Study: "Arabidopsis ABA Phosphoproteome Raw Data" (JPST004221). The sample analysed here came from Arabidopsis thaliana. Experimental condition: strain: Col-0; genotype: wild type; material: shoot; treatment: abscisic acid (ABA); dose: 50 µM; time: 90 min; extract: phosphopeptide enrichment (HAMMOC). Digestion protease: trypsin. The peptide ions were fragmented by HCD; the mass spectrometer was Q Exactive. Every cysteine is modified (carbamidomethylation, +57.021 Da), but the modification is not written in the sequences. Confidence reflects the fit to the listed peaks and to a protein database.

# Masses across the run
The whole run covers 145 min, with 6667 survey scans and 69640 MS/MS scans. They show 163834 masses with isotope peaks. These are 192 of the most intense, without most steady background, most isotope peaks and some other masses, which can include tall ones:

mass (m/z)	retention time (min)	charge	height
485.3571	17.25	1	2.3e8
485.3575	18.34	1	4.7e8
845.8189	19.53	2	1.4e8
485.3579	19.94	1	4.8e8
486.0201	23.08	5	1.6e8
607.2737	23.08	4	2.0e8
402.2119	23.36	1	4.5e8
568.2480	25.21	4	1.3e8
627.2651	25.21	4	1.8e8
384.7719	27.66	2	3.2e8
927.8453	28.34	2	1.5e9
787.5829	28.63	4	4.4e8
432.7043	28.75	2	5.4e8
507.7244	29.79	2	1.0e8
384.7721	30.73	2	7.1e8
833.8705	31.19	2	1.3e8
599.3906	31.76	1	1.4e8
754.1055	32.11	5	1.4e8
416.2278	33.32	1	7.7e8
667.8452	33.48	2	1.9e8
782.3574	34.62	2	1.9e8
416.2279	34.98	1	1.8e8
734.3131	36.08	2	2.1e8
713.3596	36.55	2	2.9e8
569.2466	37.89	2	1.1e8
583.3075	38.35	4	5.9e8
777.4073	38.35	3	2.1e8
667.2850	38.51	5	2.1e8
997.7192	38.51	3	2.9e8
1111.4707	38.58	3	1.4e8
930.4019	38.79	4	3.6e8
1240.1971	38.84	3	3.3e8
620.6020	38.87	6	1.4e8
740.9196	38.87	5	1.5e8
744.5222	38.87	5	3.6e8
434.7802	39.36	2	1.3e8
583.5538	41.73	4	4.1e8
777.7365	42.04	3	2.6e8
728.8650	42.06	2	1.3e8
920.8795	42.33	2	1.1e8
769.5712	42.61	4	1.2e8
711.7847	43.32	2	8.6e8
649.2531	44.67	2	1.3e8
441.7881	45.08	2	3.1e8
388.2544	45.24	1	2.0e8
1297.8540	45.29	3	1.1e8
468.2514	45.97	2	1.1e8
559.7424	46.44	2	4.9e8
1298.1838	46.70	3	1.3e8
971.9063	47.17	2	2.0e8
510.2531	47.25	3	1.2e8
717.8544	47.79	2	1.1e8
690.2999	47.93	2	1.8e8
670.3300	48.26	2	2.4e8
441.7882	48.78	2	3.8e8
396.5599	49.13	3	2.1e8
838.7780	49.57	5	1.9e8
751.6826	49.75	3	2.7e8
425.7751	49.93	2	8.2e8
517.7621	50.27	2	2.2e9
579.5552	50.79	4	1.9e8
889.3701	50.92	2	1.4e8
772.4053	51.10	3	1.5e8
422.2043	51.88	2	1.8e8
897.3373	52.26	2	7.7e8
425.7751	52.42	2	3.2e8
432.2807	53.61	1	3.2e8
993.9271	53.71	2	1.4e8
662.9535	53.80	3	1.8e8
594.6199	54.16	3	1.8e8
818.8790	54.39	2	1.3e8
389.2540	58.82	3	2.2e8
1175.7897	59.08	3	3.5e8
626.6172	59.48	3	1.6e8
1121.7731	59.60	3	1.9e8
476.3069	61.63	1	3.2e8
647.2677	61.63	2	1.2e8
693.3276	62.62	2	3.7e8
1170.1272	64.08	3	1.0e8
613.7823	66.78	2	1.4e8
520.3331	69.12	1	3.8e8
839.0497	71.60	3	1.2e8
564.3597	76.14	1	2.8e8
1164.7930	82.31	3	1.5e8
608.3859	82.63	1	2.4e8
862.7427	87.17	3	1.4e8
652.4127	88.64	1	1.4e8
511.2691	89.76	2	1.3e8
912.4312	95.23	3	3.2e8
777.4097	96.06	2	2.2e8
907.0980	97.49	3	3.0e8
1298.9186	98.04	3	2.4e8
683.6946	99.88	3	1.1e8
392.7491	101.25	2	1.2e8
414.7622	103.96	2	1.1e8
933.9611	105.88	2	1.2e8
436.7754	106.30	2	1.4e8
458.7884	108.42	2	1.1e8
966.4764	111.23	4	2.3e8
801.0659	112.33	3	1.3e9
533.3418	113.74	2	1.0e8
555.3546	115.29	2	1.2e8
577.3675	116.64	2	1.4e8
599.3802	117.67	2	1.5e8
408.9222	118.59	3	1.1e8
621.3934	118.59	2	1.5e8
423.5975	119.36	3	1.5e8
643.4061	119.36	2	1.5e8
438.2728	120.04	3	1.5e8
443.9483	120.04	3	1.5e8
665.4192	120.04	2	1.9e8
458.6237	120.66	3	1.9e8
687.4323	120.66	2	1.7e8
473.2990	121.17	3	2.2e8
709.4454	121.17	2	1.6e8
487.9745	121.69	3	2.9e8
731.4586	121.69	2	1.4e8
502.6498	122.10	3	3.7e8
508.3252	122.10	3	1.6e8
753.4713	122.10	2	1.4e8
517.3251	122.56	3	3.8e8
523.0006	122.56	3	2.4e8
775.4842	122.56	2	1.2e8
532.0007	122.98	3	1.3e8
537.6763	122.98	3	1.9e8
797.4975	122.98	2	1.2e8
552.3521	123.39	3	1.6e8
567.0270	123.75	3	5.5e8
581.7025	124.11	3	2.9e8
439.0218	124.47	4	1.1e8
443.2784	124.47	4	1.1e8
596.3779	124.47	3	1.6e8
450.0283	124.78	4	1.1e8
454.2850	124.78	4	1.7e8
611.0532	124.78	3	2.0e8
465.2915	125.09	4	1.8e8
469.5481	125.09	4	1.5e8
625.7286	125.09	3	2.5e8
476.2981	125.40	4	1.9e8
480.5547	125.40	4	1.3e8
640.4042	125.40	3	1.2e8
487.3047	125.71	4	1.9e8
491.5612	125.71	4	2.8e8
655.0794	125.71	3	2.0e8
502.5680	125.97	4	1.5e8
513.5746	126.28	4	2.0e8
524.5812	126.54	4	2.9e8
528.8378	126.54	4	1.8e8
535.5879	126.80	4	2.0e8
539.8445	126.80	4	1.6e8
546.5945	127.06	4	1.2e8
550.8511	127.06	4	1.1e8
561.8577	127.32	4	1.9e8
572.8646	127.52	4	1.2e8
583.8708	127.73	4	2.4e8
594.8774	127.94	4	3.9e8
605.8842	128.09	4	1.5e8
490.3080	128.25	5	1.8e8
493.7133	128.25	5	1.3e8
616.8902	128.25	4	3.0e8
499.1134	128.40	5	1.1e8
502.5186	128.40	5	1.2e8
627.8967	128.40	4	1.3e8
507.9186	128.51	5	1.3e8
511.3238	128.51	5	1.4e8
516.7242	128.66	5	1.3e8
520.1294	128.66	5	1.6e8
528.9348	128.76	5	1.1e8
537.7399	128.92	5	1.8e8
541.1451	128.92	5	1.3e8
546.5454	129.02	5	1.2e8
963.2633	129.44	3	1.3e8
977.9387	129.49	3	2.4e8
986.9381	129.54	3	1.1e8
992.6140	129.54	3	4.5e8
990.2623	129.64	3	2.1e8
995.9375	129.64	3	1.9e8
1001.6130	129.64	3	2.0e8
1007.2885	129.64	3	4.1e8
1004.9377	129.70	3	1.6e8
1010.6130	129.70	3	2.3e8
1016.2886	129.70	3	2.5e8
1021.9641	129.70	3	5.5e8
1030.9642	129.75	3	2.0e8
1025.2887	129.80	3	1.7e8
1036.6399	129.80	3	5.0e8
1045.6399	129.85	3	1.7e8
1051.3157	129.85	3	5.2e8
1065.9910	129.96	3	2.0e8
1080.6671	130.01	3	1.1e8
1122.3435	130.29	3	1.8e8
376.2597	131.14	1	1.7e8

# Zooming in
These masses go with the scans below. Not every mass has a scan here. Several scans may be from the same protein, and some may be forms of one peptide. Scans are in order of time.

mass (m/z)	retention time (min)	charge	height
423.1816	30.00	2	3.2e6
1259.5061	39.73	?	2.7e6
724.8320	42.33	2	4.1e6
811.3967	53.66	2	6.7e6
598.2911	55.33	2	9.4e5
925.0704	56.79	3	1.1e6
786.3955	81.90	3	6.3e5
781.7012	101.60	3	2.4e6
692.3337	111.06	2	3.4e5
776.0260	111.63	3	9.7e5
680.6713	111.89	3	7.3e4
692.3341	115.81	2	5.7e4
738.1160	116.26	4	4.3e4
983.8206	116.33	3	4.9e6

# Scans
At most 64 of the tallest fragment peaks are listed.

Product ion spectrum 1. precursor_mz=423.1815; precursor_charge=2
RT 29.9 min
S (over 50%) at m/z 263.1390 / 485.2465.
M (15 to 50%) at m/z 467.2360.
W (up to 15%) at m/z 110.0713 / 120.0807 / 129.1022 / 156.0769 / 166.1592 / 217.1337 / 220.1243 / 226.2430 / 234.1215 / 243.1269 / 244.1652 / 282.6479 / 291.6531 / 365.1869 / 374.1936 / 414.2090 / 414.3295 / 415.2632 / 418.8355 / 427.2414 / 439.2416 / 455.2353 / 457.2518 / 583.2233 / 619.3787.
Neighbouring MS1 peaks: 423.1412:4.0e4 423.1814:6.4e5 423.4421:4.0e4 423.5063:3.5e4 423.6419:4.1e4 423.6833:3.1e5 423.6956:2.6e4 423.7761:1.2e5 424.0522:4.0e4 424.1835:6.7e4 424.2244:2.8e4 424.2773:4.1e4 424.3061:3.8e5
Plausible peptides:
1. RTSS[+79.9663]APF - tentative, 45%
2. RTS[+79.9663]SAPF - tentative, 40%
3. RT[+79.9663]SSAPF - doubtful, 10%
Assignments (first sequence): y2 at 263.14 | b5 at 583.22 | b4-H3PO4 at 414.21 | b5-H3PO4 at 485.25 | b5-H3PO4 2+ at 243.13 | b6-H3PO4 2+ at 291.65 | precursor-H3PO4 2+ at 374.19 | F immonium at 120.08

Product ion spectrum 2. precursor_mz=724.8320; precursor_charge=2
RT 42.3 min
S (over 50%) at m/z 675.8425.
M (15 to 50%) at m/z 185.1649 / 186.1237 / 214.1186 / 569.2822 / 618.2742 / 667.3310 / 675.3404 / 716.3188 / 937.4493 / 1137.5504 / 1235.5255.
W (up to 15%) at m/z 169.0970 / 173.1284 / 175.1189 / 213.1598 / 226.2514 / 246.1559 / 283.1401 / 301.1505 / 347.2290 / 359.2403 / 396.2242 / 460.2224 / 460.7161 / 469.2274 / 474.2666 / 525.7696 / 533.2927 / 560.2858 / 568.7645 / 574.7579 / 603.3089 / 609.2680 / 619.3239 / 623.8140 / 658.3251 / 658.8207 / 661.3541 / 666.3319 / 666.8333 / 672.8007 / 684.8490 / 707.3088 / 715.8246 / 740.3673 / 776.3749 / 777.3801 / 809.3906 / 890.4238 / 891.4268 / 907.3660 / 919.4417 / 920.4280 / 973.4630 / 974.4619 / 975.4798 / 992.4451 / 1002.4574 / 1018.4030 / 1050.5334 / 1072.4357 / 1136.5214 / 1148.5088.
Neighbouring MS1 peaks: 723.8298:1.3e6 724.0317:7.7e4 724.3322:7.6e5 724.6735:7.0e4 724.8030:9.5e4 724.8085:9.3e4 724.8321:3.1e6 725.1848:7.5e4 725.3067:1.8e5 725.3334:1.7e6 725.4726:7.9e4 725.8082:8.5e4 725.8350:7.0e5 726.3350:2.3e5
Plausible peptides:
1. NVSLQS[+79.9663]HEDLAR - confident, 99%
Assignments: y1 at 175.12 | y2 at 246.16 | y3 at 359.24 | y4 at 474.27 | y5 at 603.31 | y6 at 740.37 | y7 at 907.37 | y9 at 1148.51 | y9 2+ at 574.76 | y10 2+ at 618.27 | b2 at 214.12 | b3 at 301.15 | y7-H3PO4 at 809.39 | y8-H3PO4 at 937.45 | y8-NH3 at 1018.40 | y8-H3PO4 2+ at 469.23 | y9-H3PO4 at 1050.53 | y9-H3PO4 2+ at 525.77 | y10-H3PO4 2+ at 569.28 | y10-H2O 2+ at 609.27 | b3-H2O at 283.14 | b4-H2O at 396.22 | b9-H3PO4 at 992.45 | a2 at 186.12 | precursor-H3PO4 2+ at 675.84 | precursor-H2O 2+ at 715.82 | precursor-NH3 2+ at 716.32

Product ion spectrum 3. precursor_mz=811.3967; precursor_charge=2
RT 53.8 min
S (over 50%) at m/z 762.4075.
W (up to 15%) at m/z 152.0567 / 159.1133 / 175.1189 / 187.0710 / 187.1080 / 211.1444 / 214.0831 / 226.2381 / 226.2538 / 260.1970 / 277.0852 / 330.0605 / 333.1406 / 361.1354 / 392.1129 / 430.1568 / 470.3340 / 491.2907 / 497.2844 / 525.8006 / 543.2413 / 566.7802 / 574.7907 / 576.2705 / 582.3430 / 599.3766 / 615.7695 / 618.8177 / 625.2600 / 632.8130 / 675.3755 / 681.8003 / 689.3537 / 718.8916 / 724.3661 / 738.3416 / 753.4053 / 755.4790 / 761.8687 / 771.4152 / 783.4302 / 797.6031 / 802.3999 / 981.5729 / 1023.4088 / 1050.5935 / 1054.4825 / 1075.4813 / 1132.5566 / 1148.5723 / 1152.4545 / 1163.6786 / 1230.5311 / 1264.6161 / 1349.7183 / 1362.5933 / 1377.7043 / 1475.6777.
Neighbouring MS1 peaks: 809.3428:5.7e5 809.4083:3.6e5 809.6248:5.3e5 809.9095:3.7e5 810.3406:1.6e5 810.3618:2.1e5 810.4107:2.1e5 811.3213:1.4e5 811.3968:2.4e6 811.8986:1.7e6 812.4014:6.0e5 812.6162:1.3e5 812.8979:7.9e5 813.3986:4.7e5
Plausible peptides:
1. SSGEIS[+79.9663]PEREPLIK - confident, 99%
Assignments: y2 at 260.20 | y4 at 470.33 | y5 at 599.38 | y6 at 755.48 | y8 at 981.57 | y8 2+ at 491.29 | y9 at 1148.57 | y9 2+ at 574.79 | y12 2+ at 724.37 | b4 at 361.14 | b9 at 1023.41 | b10 at 1152.45 | b11 2+ at 625.26 | b12 at 1362.59 | b12 2+ at 681.80 | b13 at 1475.68 | b13 2+ at 738.34 | y9-H3PO4 at 1050.59 | y9-H3PO4 2+ at 525.80 | y10-H3PO4 at 1163.68 | y12-H3PO4 2+ at 675.38 | y13-H3PO4 2+ at 718.89 | b3-H2O at 214.08 | b6-H3PO4 at 543.24 | b10-H3PO4 at 1054.48 | b11-H3PO4 2+ at 576.27 | b12-H3PO4 at 1264.62 | b12-H3PO4 2+ at 632.81 | b13-H3PO4 at 1377.70 | b13-H3PO4 2+ at 689.35 | a4 at 333.14 | precursor-H3PO4 2+ at 762.41 | int. GE at 187.07 | int. PL at 211.14

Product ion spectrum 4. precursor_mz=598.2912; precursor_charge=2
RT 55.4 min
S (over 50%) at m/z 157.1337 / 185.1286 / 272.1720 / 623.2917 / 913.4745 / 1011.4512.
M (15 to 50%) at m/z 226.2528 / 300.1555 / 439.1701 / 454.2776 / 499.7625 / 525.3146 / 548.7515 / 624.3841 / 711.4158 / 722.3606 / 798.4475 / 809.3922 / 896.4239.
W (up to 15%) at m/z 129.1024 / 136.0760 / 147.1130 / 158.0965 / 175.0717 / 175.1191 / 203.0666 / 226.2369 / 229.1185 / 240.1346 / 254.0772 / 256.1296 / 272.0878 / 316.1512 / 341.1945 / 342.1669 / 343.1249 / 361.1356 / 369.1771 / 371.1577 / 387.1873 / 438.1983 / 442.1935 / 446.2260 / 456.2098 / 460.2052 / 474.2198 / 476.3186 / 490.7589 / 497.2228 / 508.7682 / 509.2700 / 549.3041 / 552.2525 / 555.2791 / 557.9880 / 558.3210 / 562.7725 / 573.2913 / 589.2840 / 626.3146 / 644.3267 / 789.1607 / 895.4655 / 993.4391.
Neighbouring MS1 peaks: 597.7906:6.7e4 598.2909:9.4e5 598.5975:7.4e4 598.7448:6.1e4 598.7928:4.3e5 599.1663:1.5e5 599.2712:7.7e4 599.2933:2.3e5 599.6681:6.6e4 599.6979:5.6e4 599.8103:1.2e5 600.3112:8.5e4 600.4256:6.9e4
Plausible peptides:
1. ALDSSVALS[+79.9663]PR - confident, 99%
Assignments: y1 at 175.12 | y2 at 272.17 | y3 at 439.17 | y4 at 552.25 | y5 at 623.29 | y6 at 722.36 | y7 at 809.39 | y8 at 896.42 | y9 at 1011.45 | y10 2+ at 562.77 | b2 at 185.13 | b3 at 300.16 | b4 at 387.19 | b5 at 474.22 | b6 at 573.29 | b7 at 644.33 | y3-H3PO4 at 341.19 | y4-H3PO4 at 454.28 | y5-H3PO4 at 525.31 | y6-H3PO4 at 624.38 | y7-H3PO4 at 711.42 | y8-H3PO4 at 798.45 | y9-H3PO4 at 913.47 | y9-H2O at 993.44 | y9-H2O 2+ at 497.22 | b4-H2O at 369.18 | b5-H2O at 456.21 | b6-H2O at 555.28 | b7-H2O at 626.31 | a2 at 157.13 | a5 at 446.23 | precursor-H3PO4 2+ at 549.30 | precursor-H2O 2+ at 589.28 | int. SS at 175.07 | int. DS at 203.07 | int. LD at 229.12 | int. LDS at 316.15

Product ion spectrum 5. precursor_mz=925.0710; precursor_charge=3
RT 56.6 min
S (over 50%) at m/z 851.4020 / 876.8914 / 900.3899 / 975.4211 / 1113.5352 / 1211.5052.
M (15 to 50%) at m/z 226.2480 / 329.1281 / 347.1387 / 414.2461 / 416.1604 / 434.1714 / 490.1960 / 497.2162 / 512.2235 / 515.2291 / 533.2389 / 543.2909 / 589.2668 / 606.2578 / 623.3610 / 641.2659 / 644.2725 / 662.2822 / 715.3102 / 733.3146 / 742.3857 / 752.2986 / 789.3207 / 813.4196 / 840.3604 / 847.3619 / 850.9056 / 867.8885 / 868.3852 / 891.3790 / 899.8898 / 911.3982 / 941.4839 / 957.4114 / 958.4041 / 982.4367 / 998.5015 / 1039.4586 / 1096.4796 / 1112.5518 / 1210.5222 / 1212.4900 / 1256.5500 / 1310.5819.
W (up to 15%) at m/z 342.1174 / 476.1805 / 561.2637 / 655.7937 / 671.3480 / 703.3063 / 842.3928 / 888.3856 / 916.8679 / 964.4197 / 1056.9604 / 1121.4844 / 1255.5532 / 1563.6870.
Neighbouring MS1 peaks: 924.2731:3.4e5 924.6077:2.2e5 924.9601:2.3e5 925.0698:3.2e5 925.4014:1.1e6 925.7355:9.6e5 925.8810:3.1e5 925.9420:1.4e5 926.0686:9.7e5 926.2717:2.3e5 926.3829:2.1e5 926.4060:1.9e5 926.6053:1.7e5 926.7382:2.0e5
Plausible peptides:
1. SVCSVEANQPSSM[+15.9949]AVNGGAAAQEGLS[+79.9663]R - confident, 99%
Assignments: y2 at 342.12 | y4 at 512.22 | y5 at 641.27 | y7 at 840.36 | y8 at 911.40 | y9 at 982.44 | y10 at 1039.46 | y11 at 1096.48 | y12 at 1210.52 | y18 2+ at 899.89 | b3 at 347.14 | b4 at 434.17 | b5 at 533.24 | b6 at 662.28 | b7 at 733.31 | b8 at 847.36 | b9 at 975.42 | b15 at 1563.69 | y4-H3PO4 at 414.25 | y5-H3PO4 at 543.29 | y6-H3PO4 at 671.35 | y6-NH3 at 752.30 | y7-H3PO4 at 742.39 | y8-H3PO4 at 813.42 | y9-H2O at 964.42 | y10-H3PO4 at 941.48 | y11-H3PO4 at 998.50 | y12-H3PO4 at 1112.55 | y18-H3PO4 2+ at 850.91 | y18-NH3 2+ at 891.38 | b3-H2O at 329.13 | b4-H2O at 416.16 | b5-H2O at 515.23 | b6-H2O at 644.27 | b7-H2O at 715.31 | b9-H2O at 957.41 | int. CSVE at 476.18 | int. PSSM[+15.9949]A at 490.20 | int. PSSM[+15.9949]AV at 589.27 | y18-H3PO4 2+ iso1 at 851.40

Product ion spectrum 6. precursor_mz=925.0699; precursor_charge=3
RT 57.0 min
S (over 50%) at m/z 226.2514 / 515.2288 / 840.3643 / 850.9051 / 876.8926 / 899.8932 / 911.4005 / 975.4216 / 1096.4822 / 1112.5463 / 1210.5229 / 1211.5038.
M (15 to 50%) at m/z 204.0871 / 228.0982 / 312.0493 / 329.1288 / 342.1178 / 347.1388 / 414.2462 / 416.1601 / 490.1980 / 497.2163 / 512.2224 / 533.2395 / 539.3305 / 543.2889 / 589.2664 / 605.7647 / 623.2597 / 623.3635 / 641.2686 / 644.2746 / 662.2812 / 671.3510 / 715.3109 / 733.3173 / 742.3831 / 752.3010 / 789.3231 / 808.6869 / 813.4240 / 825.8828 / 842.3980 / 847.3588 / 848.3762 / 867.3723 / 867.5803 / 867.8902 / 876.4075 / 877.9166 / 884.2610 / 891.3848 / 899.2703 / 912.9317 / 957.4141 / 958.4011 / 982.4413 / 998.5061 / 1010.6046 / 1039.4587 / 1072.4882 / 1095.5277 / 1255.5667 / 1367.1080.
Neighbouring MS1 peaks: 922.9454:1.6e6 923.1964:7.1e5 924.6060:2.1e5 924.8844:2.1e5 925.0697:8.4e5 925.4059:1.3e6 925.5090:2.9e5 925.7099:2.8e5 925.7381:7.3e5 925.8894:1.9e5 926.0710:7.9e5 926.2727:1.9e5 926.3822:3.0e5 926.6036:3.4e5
Same precursor as scan 5 and at about the same time. Recurring here: that scan's y5, y7, y8, y9, y10, y11, y12 and y18 2+.
Plausible peptides:
1. SVCSVEANQPSSM[+15.9949]AVNGGAAAQEGLS[+79.9663]R - confident, 99%
Assignments: y2 at 342.12 | y4 at 512.22 | y5 at 641.27 | y7 at 840.36 | y8 at 911.40 | y9 at 982.44 | y10 at 1039.46 | y11 at 1096.48 | y12 at 1210.52 | y12 2+ at 605.76 | y18 2+ at 899.89 | b3 at 347.14 | b5 at 533.24 | b6 at 662.28 | b7 at 733.32 | b8 at 847.36 | b9 at 975.42 | y4-H3PO4 at 414.25 | y5-H3PO4 at 543.29 | y5-H2O at 623.26 | y6-H3PO4 at 671.35 | y6-NH3 at 752.30 | y7-H3PO4 at 742.38 | y8-H3PO4 at 813.42 | y11-H3PO4 at 998.51 | y12-H3PO4 at 1112.55 | y18-H3PO4 2+ at 850.91 | y18-CH4SO 2+ at 867.89 | y18-NH3 2+ at 891.38 | b3-H2O at 329.13 | b4-H2O at 416.16 | b5-H2O at 515.23 | b6-H2O at 644.27 | b7-H2O at 715.31 | b9-H2O at 957.41 | b9-NH3 at 958.40 | int. PSSM[+15.9949]A at 490.20 | int. PSSM[+15.9949]AV at 589.27

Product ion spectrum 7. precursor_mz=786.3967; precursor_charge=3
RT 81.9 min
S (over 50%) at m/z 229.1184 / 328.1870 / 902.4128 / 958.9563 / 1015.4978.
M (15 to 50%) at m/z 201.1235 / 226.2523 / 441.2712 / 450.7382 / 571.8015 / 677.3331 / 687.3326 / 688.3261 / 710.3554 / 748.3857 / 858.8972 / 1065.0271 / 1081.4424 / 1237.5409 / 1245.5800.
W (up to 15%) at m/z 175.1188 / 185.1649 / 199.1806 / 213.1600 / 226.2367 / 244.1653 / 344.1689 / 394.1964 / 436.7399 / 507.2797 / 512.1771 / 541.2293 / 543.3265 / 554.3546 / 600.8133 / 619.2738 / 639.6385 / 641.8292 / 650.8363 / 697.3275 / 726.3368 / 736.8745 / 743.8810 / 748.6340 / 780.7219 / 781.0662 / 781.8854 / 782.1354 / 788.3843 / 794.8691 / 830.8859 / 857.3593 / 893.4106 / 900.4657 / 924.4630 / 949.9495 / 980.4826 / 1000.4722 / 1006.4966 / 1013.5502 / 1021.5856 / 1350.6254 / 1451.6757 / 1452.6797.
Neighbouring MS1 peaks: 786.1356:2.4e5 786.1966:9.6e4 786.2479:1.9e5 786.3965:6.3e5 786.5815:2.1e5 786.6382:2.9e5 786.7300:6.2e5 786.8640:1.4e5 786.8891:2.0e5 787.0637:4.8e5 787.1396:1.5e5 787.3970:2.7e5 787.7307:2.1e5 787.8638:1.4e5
Plausible peptides:
1. DLVLLSGAHTIGVSHCSSFSNR - confident, 99%
Assignments: y1 at 175.12 | y6 at 697.33 | y7 at 857.36 | y9 at 1081.44 | y9 2+ at 541.23 | y11 at 1237.54 | y11 2+ at 619.27 | y12 at 1350.63 | y13 at 1451.68 | y13 2+ at 726.34 | y14 2+ at 794.87 | y16 2+ at 858.90 | y17 2+ at 902.41 | y18 2+ at 958.96 | y19 2+ at 1015.50 | y19 3+ at 677.33 | y20 2+ at 1065.03 | y20 3+ at 710.36 | b2 at 229.12 | b3 at 328.19 | b4 at 441.27 | b5 at 554.35 | y17-H2O 2+ at 893.41 | y18-H2O 2+ at 949.95 | y19-H2O 2+ at 1006.50 | a2 at 201.12 | precursor-NH3 3+ at 780.72 | int. LV-CO at 185.16 | int. LV at 213.16 | y13 iso1 at 1452.68

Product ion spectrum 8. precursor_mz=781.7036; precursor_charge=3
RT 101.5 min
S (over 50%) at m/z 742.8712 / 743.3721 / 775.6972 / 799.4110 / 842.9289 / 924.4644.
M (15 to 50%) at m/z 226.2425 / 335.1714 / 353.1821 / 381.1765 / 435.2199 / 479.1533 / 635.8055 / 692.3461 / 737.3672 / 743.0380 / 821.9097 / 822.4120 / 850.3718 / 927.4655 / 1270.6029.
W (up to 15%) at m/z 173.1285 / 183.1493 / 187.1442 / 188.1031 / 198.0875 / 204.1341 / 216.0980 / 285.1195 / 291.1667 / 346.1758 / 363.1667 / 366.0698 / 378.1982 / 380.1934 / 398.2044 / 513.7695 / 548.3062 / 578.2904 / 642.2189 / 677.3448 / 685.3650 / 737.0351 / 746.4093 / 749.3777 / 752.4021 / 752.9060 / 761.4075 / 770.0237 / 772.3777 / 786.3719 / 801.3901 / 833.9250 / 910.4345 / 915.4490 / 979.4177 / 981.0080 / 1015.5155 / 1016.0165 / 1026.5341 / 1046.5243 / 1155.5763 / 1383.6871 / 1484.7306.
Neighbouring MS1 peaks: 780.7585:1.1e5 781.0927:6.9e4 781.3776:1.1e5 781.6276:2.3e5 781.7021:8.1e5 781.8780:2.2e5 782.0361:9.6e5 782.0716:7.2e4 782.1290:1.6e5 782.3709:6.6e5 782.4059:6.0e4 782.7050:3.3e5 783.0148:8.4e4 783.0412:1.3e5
Plausible peptides:
1. QSS[+79.9663]LYSLTLDEVQNHLGSSGK - fairly confident, 90%
2. QS[+79.9663]SLYSLTLDEVQNHLGSSGK - doubtful, 5%
Assignments (first sequence): y2 at 204.13 | y3 at 291.17 | y4 at 378.20 | y5 at 435.22 | y6 at 548.31 | y7 at 685.37 | y8 at 799.41 | y9 at 927.47 | y10 at 1026.53 | y10 2+ at 513.77 | y11 at 1155.58 | y11 2+ at 578.29 | y12 at 1270.60 | y12 2+ at 635.81 | y13 at 1383.69 | y13 2+ at 692.35 | y14 at 1484.73 | y14 2+ at 742.87 | y16 2+ at 842.93 | y17 2+ at 924.46 | y18 2+ at 981.01 | b2 at 216.10 | y9-NH3 at 910.43 | y16-H2O 2+ at 833.93 | y17-H2O 2+ at 915.45 | y19-H3PO4 2+ at 1015.52 | b2-H2O at 198.09 | b3-H3PO4 at 285.12 | b3-NH3 at 366.07 | b4-H3PO4 at 398.20 | b4-NH3 at 479.15 | b5-NH3 at 642.22 | a2 at 188.10 | precursor-H2O 3+ at 775.70 | y14 2+ iso1 at 743.37 | y19-H3PO4 2+ iso1 at 1016.02

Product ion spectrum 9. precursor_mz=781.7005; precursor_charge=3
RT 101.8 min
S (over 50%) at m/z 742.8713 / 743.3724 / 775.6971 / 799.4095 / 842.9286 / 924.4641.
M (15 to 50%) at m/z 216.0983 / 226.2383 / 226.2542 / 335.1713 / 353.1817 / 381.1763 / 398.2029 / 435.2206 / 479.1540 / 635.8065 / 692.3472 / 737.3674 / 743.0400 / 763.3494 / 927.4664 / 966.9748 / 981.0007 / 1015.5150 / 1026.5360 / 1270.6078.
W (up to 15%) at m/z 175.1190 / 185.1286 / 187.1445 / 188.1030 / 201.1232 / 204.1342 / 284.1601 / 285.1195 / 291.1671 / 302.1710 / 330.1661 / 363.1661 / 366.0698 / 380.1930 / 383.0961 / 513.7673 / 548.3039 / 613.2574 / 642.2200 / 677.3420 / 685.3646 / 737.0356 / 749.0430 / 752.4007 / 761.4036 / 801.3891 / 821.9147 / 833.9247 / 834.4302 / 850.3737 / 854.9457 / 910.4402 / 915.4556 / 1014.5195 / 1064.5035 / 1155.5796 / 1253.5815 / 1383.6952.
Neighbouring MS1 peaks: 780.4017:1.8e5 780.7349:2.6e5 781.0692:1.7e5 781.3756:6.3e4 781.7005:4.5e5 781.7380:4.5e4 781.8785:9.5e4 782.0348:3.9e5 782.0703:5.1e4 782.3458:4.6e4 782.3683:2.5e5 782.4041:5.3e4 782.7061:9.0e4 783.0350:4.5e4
Same precursor as scan 8 and at about the same time. Shared peaks include that scan's y12, y12 2+, y13, y13 2+, y14 2+, y16 2+, y17 2+ and y18 2+.
Plausible peptides:
1. QSS[+79.9663]LYSLTLDEVQNHLGSSGK - fairly confident, 95%
Assignments: y2 at 204.13 | y3 at 291.17 | y5 at 435.22 | y6 at 548.30 | y7 at 685.36 | y8 at 799.41 | y9 at 927.47 | y10 at 1026.54 | y10 2+ at 513.77 | y11 at 1155.58 | y12 at 1270.61 | y12 2+ at 635.81 | y13 at 1383.70 | y13 2+ at 692.35 | y14 2+ at 742.87 | y16 2+ at 842.93 | y17 2+ at 924.46 | y18 2+ at 981.00 | y19 2+ at 1064.50 | b2 at 216.10 | b3 at 383.10 | y9-NH3 at 910.44 | y12-NH3 at 1253.58 | y16-H2O 2+ at 833.92 | y17-H2O 2+ at 915.46 | y19-H3PO4 2+ at 1015.52 | b3-H3PO4 at 285.12 | b3-NH3 at 366.07 | b4-H3PO4 at 398.20 | b4-NH3 at 479.15 | b5-NH3 at 642.22 | a2 at 188.10 | precursor-H3PO4 3+ at 749.04 | precursor-H2O 3+ at 775.70 | int. SL at 201.12 | int. SLT-H2O at 284.16 | int. SLT at 302.17 | int. TLD at 330.17 | y16-H2O 2+ iso1 at 834.43

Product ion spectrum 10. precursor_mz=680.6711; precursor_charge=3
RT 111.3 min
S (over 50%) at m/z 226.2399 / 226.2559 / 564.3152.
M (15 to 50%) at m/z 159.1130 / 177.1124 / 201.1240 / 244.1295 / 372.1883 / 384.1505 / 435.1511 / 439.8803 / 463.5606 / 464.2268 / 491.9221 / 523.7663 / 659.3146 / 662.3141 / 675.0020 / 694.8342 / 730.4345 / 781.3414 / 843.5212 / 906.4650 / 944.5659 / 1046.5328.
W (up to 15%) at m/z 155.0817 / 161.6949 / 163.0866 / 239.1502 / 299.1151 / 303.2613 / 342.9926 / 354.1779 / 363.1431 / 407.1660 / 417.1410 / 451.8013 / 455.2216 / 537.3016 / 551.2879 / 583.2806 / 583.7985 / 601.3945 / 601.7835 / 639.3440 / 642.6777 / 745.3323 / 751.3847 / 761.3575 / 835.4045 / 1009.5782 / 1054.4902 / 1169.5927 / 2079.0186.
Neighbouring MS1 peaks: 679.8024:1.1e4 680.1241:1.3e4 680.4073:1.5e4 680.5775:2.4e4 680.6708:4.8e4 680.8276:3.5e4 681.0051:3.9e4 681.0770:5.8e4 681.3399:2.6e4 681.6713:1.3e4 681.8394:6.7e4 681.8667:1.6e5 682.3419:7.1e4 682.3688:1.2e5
Plausible peptides:
1. DKQPT[+79.9663]LGEM[+15.9949]TLEDLLLK - fairly confident, 90%
Assignments: y5 at 601.39 | y6 at 730.43 | y7 at 843.52 | y8 at 944.57 | y11 2+ at 639.34 | b2 at 244.13 | b3 at 372.19 | y9-H2O 2+ at 537.30 | b3-H2O at 354.18 | b6-H2O at 745.33 | precursor-NH3 3+ at 675.00

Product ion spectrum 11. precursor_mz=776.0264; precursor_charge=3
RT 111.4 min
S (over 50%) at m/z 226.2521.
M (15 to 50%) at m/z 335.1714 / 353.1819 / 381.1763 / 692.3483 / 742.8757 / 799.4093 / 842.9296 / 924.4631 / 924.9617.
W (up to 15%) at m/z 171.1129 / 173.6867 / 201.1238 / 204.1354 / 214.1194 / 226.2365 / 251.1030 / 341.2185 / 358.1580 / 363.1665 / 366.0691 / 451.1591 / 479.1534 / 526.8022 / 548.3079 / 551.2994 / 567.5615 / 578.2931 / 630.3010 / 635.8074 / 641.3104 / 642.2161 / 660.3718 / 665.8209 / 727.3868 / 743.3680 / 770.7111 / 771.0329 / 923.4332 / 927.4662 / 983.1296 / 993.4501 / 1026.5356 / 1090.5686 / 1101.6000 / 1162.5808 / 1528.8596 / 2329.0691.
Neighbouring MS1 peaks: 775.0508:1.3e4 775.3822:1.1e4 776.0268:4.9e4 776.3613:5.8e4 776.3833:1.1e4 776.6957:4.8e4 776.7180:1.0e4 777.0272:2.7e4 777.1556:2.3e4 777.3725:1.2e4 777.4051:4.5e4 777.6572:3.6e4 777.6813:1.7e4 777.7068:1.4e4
Compared with scan 9, the neutral mass is about 17.02 Da lighter. Recurring here: that scan's y8, y9, y10, y12 2+, y13 2+, y14 2+, y16 2+ and y17 2+. Shifted by that mass: scan 9's b3 to 366.07.
Plausible peptides:
1. [-17.0265]-QS[+79.9663]SLYSLTLDEVQNHLGSSGK - leaning, 65%
2. [-17.0265]-QSS[+79.9663]LYSLTLDEVQNHLGSSGK - doubtful, 30%
Assignments (first sequence): y2 at 204.14 | y6 at 548.31 | y8 at 799.41 | y9 at 927.47 | y10 at 1026.54 | y11 2+ at 578.29 | y12 2+ at 635.81 | y13 2+ at 692.35 | y14 2+ at 742.88 | y16 2+ at 842.93 | y17 2+ at 924.46 | b3 at 366.07 | b4 at 479.15 | b5 at 642.22 | b4-H3PO4 at 381.18 | a4 at 451.16 | precursor-H3PO4 3+ at 743.37 | int. LG at 171.11 | int. SL at 201.12 | int. YS at 251.10 | y17 2+ iso1 at 924.96

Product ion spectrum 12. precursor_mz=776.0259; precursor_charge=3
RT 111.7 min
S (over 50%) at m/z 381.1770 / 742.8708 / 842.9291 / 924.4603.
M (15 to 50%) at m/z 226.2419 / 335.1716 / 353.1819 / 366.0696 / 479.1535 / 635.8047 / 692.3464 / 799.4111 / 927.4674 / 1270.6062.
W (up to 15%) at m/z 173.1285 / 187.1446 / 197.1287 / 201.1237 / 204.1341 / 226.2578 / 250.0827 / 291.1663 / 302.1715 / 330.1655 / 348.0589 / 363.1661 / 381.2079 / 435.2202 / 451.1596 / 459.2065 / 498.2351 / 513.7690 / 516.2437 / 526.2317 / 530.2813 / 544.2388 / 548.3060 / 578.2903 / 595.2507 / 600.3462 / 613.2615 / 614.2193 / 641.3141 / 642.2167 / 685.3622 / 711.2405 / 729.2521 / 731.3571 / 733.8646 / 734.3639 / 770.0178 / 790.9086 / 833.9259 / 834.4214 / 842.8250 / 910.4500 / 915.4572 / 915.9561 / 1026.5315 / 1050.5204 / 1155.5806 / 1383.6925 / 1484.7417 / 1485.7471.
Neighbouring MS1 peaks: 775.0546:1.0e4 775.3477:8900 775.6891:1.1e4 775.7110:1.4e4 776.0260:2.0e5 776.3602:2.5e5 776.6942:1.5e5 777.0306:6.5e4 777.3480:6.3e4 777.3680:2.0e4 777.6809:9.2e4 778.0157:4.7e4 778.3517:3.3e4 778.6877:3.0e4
Relative to scan 9, this peptide measures about 17.02 Da lighter. The peaks in common include scan 9's y11, y12, y12 2+, y13, y13 2+, y14 2+, y16 2+ and y17 2+. Shifted by that mass: that scan's b3 to 366.07.
Plausible peptides:
1. [-17.0265]-QS[+79.9663]SLYSLTLDEVQNHLGSSGK - leaning, 65%
2. [-17.0265]-QSS[+79.9663]LYSLTLDEVQNHLGSSGK - doubtful, 30%
Assignments (first sequence): y2 at 204.13 | y3 at 291.17 | y5 at 435.22 | y6 at 548.31 | y7 at 685.36 | y8 at 799.41 | y9 at 927.47 | y10 at 1026.53 | y10 2+ at 513.77 | y11 at 1155.58 | y11 2+ at 578.29 | y12 at 1270.61 | y12 2+ at 635.80 | y13 at 1383.69 | y13 2+ at 692.35 | y14 at 1484.74 | y14 2+ at 742.87 | y16 2+ at 842.93 | y17 2+ at 924.46 | b3 at 366.07 | b4 at 479.15 | b5 at 642.22 | b6 at 729.25 | y14-H2O 2+ at 733.86 | y14-NH3 2+ at 734.36 | y16-H2O 2+ at 833.93 | y16-NH3 2+ at 834.42 | y17-H2O 2+ at 915.46 | b3-H2O at 348.06 | b4-H3PO4 at 381.18 | b5-H3PO4 at 544.24 | b6-H2O at 711.24 | a4 at 451.16 | a5 at 614.22 | precursor-H2O 3+ at 770.02 | int. SL-CO at 173.13 | int. SL at 201.12 | int. SLT at 302.17 | int. TLD at 330.17 | int. TLDE at 459.21 | y17-H2O 2+ iso1 at 915.96 | y14 iso1 at 1485.75

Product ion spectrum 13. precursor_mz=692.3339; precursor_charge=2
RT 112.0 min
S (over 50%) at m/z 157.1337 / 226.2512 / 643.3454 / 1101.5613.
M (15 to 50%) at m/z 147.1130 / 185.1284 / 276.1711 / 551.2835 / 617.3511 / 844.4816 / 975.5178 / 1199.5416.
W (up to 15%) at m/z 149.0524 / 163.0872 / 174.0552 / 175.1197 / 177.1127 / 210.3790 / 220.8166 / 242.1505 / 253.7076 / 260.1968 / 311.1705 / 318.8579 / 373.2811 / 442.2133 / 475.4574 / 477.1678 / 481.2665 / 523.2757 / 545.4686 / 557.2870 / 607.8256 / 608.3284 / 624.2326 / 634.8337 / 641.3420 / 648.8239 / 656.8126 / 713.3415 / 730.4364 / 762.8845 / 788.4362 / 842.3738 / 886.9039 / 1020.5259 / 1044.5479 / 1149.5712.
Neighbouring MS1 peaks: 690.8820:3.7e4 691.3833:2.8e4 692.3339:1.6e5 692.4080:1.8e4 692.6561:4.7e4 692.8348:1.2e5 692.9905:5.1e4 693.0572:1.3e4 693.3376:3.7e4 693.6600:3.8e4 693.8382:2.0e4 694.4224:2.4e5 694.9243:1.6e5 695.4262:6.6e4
Plausible peptides:
1. ALGS[+79.9663]MNLDELLK - confident, 99%
Assignments: y1 at 147.11 | y2 at 260.20 | y3 at 373.28 | y5 at 617.35 | y6 at 730.44 | y7 at 844.48 | y8 at 975.52 | y10 at 1199.54 | y11 2+ at 656.81 | b2 at 185.13 | b3 at 242.15 | y9-H3PO4 at 1044.55 | y10-H3PO4 at 1101.56 | y10-H3PO4 2+ at 551.28 | y11-H3PO4 2+ at 607.83 | b4-H3PO4 at 311.17 | b5-H3PO4 at 442.21 | a2 at 157.13 | precursor-H3PO4 2+ at 643.35 | y11-H3PO4 2+ iso1 at 608.33

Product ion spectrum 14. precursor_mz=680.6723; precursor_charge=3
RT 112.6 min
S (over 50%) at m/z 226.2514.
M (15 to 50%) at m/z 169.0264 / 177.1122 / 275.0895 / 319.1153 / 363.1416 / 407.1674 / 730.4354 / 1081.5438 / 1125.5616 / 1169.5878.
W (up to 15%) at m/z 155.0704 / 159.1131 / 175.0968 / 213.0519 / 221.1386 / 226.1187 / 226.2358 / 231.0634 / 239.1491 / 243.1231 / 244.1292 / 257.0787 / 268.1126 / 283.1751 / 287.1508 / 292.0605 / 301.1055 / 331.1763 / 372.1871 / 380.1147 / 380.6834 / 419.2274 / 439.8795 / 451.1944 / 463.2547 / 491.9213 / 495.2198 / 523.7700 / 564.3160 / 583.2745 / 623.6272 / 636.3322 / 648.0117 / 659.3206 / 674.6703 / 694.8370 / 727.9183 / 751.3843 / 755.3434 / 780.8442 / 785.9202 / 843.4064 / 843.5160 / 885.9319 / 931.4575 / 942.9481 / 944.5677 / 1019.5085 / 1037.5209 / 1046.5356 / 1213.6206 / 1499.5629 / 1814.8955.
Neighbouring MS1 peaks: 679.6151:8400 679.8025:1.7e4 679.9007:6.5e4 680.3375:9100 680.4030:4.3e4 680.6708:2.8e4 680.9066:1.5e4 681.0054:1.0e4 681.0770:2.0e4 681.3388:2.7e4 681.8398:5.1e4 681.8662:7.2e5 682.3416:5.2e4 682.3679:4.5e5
The same precursor as scan 10. The peaks in common include that scan's b2, b3, y6, y7 and y8.
Plausible peptides:
1. DKQPT[+79.9663]LGEM[+15.9949]TLEDLLLK - fairly confident, 90%
Assignments: y6 at 730.44 | y7 at 843.52 | y8 at 944.57 | b2 at 244.13 | b3 at 372.19 | y14-H3PO4 2+ at 785.92 | b2-H2O at 226.12 | precursor-H3PO4 3+ at 648.01 | precursor-H2O 3+ at 674.67

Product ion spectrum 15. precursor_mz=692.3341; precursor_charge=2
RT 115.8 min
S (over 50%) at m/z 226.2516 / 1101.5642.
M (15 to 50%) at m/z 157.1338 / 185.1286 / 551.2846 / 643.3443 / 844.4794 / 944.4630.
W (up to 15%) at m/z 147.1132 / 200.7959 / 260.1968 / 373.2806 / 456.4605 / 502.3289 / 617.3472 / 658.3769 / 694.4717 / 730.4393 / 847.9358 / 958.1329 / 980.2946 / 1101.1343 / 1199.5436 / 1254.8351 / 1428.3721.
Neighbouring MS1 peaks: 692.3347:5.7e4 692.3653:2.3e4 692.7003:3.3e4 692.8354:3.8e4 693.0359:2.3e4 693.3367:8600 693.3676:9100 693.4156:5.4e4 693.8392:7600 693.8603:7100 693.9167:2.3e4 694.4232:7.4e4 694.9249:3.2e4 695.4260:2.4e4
Same precursor as scan 13, but 4 min later. Shared peaks include scan 13's b2, y1, y2, y3, y5, y6, y7 and y10.
Plausible peptides:
1. ALGS[+79.9663]MNLDELLK - confident, 99%
Assignments: y1 at 147.11 | y2 at 260.20 | y3 at 373.28 | y4 at 502.33 | y5 at 617.35 | y6 at 730.44 | y7 at 844.48 | y10 at 1199.54 | b2 at 185.13 | y10-H3PO4 at 1101.56 | y10-H3PO4 2+ at 551.28 | a2 at 157.13 | precursor-H3PO4 2+ at 643.34

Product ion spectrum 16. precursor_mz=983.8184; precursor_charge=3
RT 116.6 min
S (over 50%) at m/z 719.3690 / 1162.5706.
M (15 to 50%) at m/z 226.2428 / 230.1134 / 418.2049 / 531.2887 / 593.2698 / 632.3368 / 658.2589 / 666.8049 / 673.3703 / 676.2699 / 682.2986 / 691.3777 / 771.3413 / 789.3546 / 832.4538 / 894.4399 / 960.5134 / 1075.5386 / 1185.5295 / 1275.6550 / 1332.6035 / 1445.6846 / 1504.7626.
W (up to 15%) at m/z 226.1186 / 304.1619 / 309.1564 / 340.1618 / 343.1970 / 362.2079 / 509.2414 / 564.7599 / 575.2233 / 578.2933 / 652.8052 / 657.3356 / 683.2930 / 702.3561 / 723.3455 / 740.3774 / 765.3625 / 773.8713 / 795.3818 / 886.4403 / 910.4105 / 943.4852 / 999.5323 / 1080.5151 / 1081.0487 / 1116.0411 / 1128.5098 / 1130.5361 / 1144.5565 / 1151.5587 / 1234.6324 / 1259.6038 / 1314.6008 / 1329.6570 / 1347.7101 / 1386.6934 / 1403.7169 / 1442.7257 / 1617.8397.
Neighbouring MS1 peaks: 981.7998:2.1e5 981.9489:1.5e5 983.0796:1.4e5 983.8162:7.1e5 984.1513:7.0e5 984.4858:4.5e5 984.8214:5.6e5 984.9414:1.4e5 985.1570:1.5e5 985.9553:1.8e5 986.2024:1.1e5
Plausible peptides:
1. APAS[+79.9663]PATLPNQGFITQLSDQISTLNER - fairly confident, 95%
Assignments: y2 at 304.16 | y3 at 418.20 | y4 at 531.29 | y5 at 632.34 | y6 at 719.37 | y7 at 832.45 | y8 at 960.51 | y9 at 1075.54 | y10 at 1162.57 | y11 at 1275.66 | y12 at 1403.72 | y12 2+ at 702.36 | y13 at 1504.76 | y14 at 1617.84 | y19 2+ at 1081.05 | b6 at 575.22 | b7 at 676.27 | b8 at 789.35 | b11 at 1128.51 | b12 at 1185.53 | b13 at 1332.60 | b14 at 1445.68 | y8-NH3 at 943.49 | y10-H2O at 1144.56 | y12-NH3 at 1386.69 | b4-H3PO4 at 309.16 | b7-H3PO4 at 578.29 | b7-H2O at 658.26 | b8-H3PO4 at 691.38 | b8-H2O at 771.34 | b13-H3PO4 at 1234.63 | b13-H2O at 1314.60 | b14-H3PO4 at 1347.71 | int. TQ at 230.11 | int. PNQ at 340.16 | int. ITQ at 343.20 | int. FIT at 362.21 | int. PNQGFI at 657.34

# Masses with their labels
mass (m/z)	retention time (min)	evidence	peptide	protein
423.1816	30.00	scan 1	RTSS[+79.9663]APF (site uncertain)	DPBF3
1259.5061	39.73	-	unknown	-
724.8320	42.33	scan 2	NVSLQS[+79.9663]HEDLAR	FREE1
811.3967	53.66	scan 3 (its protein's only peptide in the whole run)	SSGEIS[+79.9663]PEREPLIK	At5g17010 (rests on one peptide)
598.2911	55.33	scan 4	ALDSSVALS[+79.9663]PR	TTM1
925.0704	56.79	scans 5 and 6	SVCSVEANQPSSM[+15.9949]AVNGGAAAQEGLS[+79.9663]R	DPBF3
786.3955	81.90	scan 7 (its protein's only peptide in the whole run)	DLVLLSGAHTIGVSHCSSFSNR	PER39 (rests on one peptide)
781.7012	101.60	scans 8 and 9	QSS[+79.9663]LYSLTLDEVQNHLGSSGK	DPBF3
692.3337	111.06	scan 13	ALGS[+79.9663]MNLDELLK	DPBF3
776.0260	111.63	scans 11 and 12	[-17.0265]-QS[+79.9663]SLYSLTLDEVQNHLGSSGK (site uncertain)	DPBF3
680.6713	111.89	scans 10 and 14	DKQPT[+79.9663]LGEM[+15.9949]TLEDLLLK	DPBF3
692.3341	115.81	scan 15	ALGS[+79.9663]MNLDELLK	DPBF3
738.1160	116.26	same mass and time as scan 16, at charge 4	APAS[+79.9663]PATLPNQGFITQLSDQISTLNER	TTM1
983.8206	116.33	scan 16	APAS[+79.9663]PATLPNQGFITQLSDQISTLNER	TTM1

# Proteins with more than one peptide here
- Scans 1, 5, 6, 8, 9, 10, 11, 12, 13, 14 and 15: 5 peptides of ABSCISIC ACID-INSENSITIVE 5-like protein 2 (DPBF3, Q9LES3). These scans cover residues 19-78, 114-130 and 291-297 of its 297 residues.
- Scans 4 and 16: 2 peptides of Inorganic pyrophosphatase TTM1 (TTM1, Q9C9B9). These scans cover residues 2-12 and 487-513 of its 643 residues.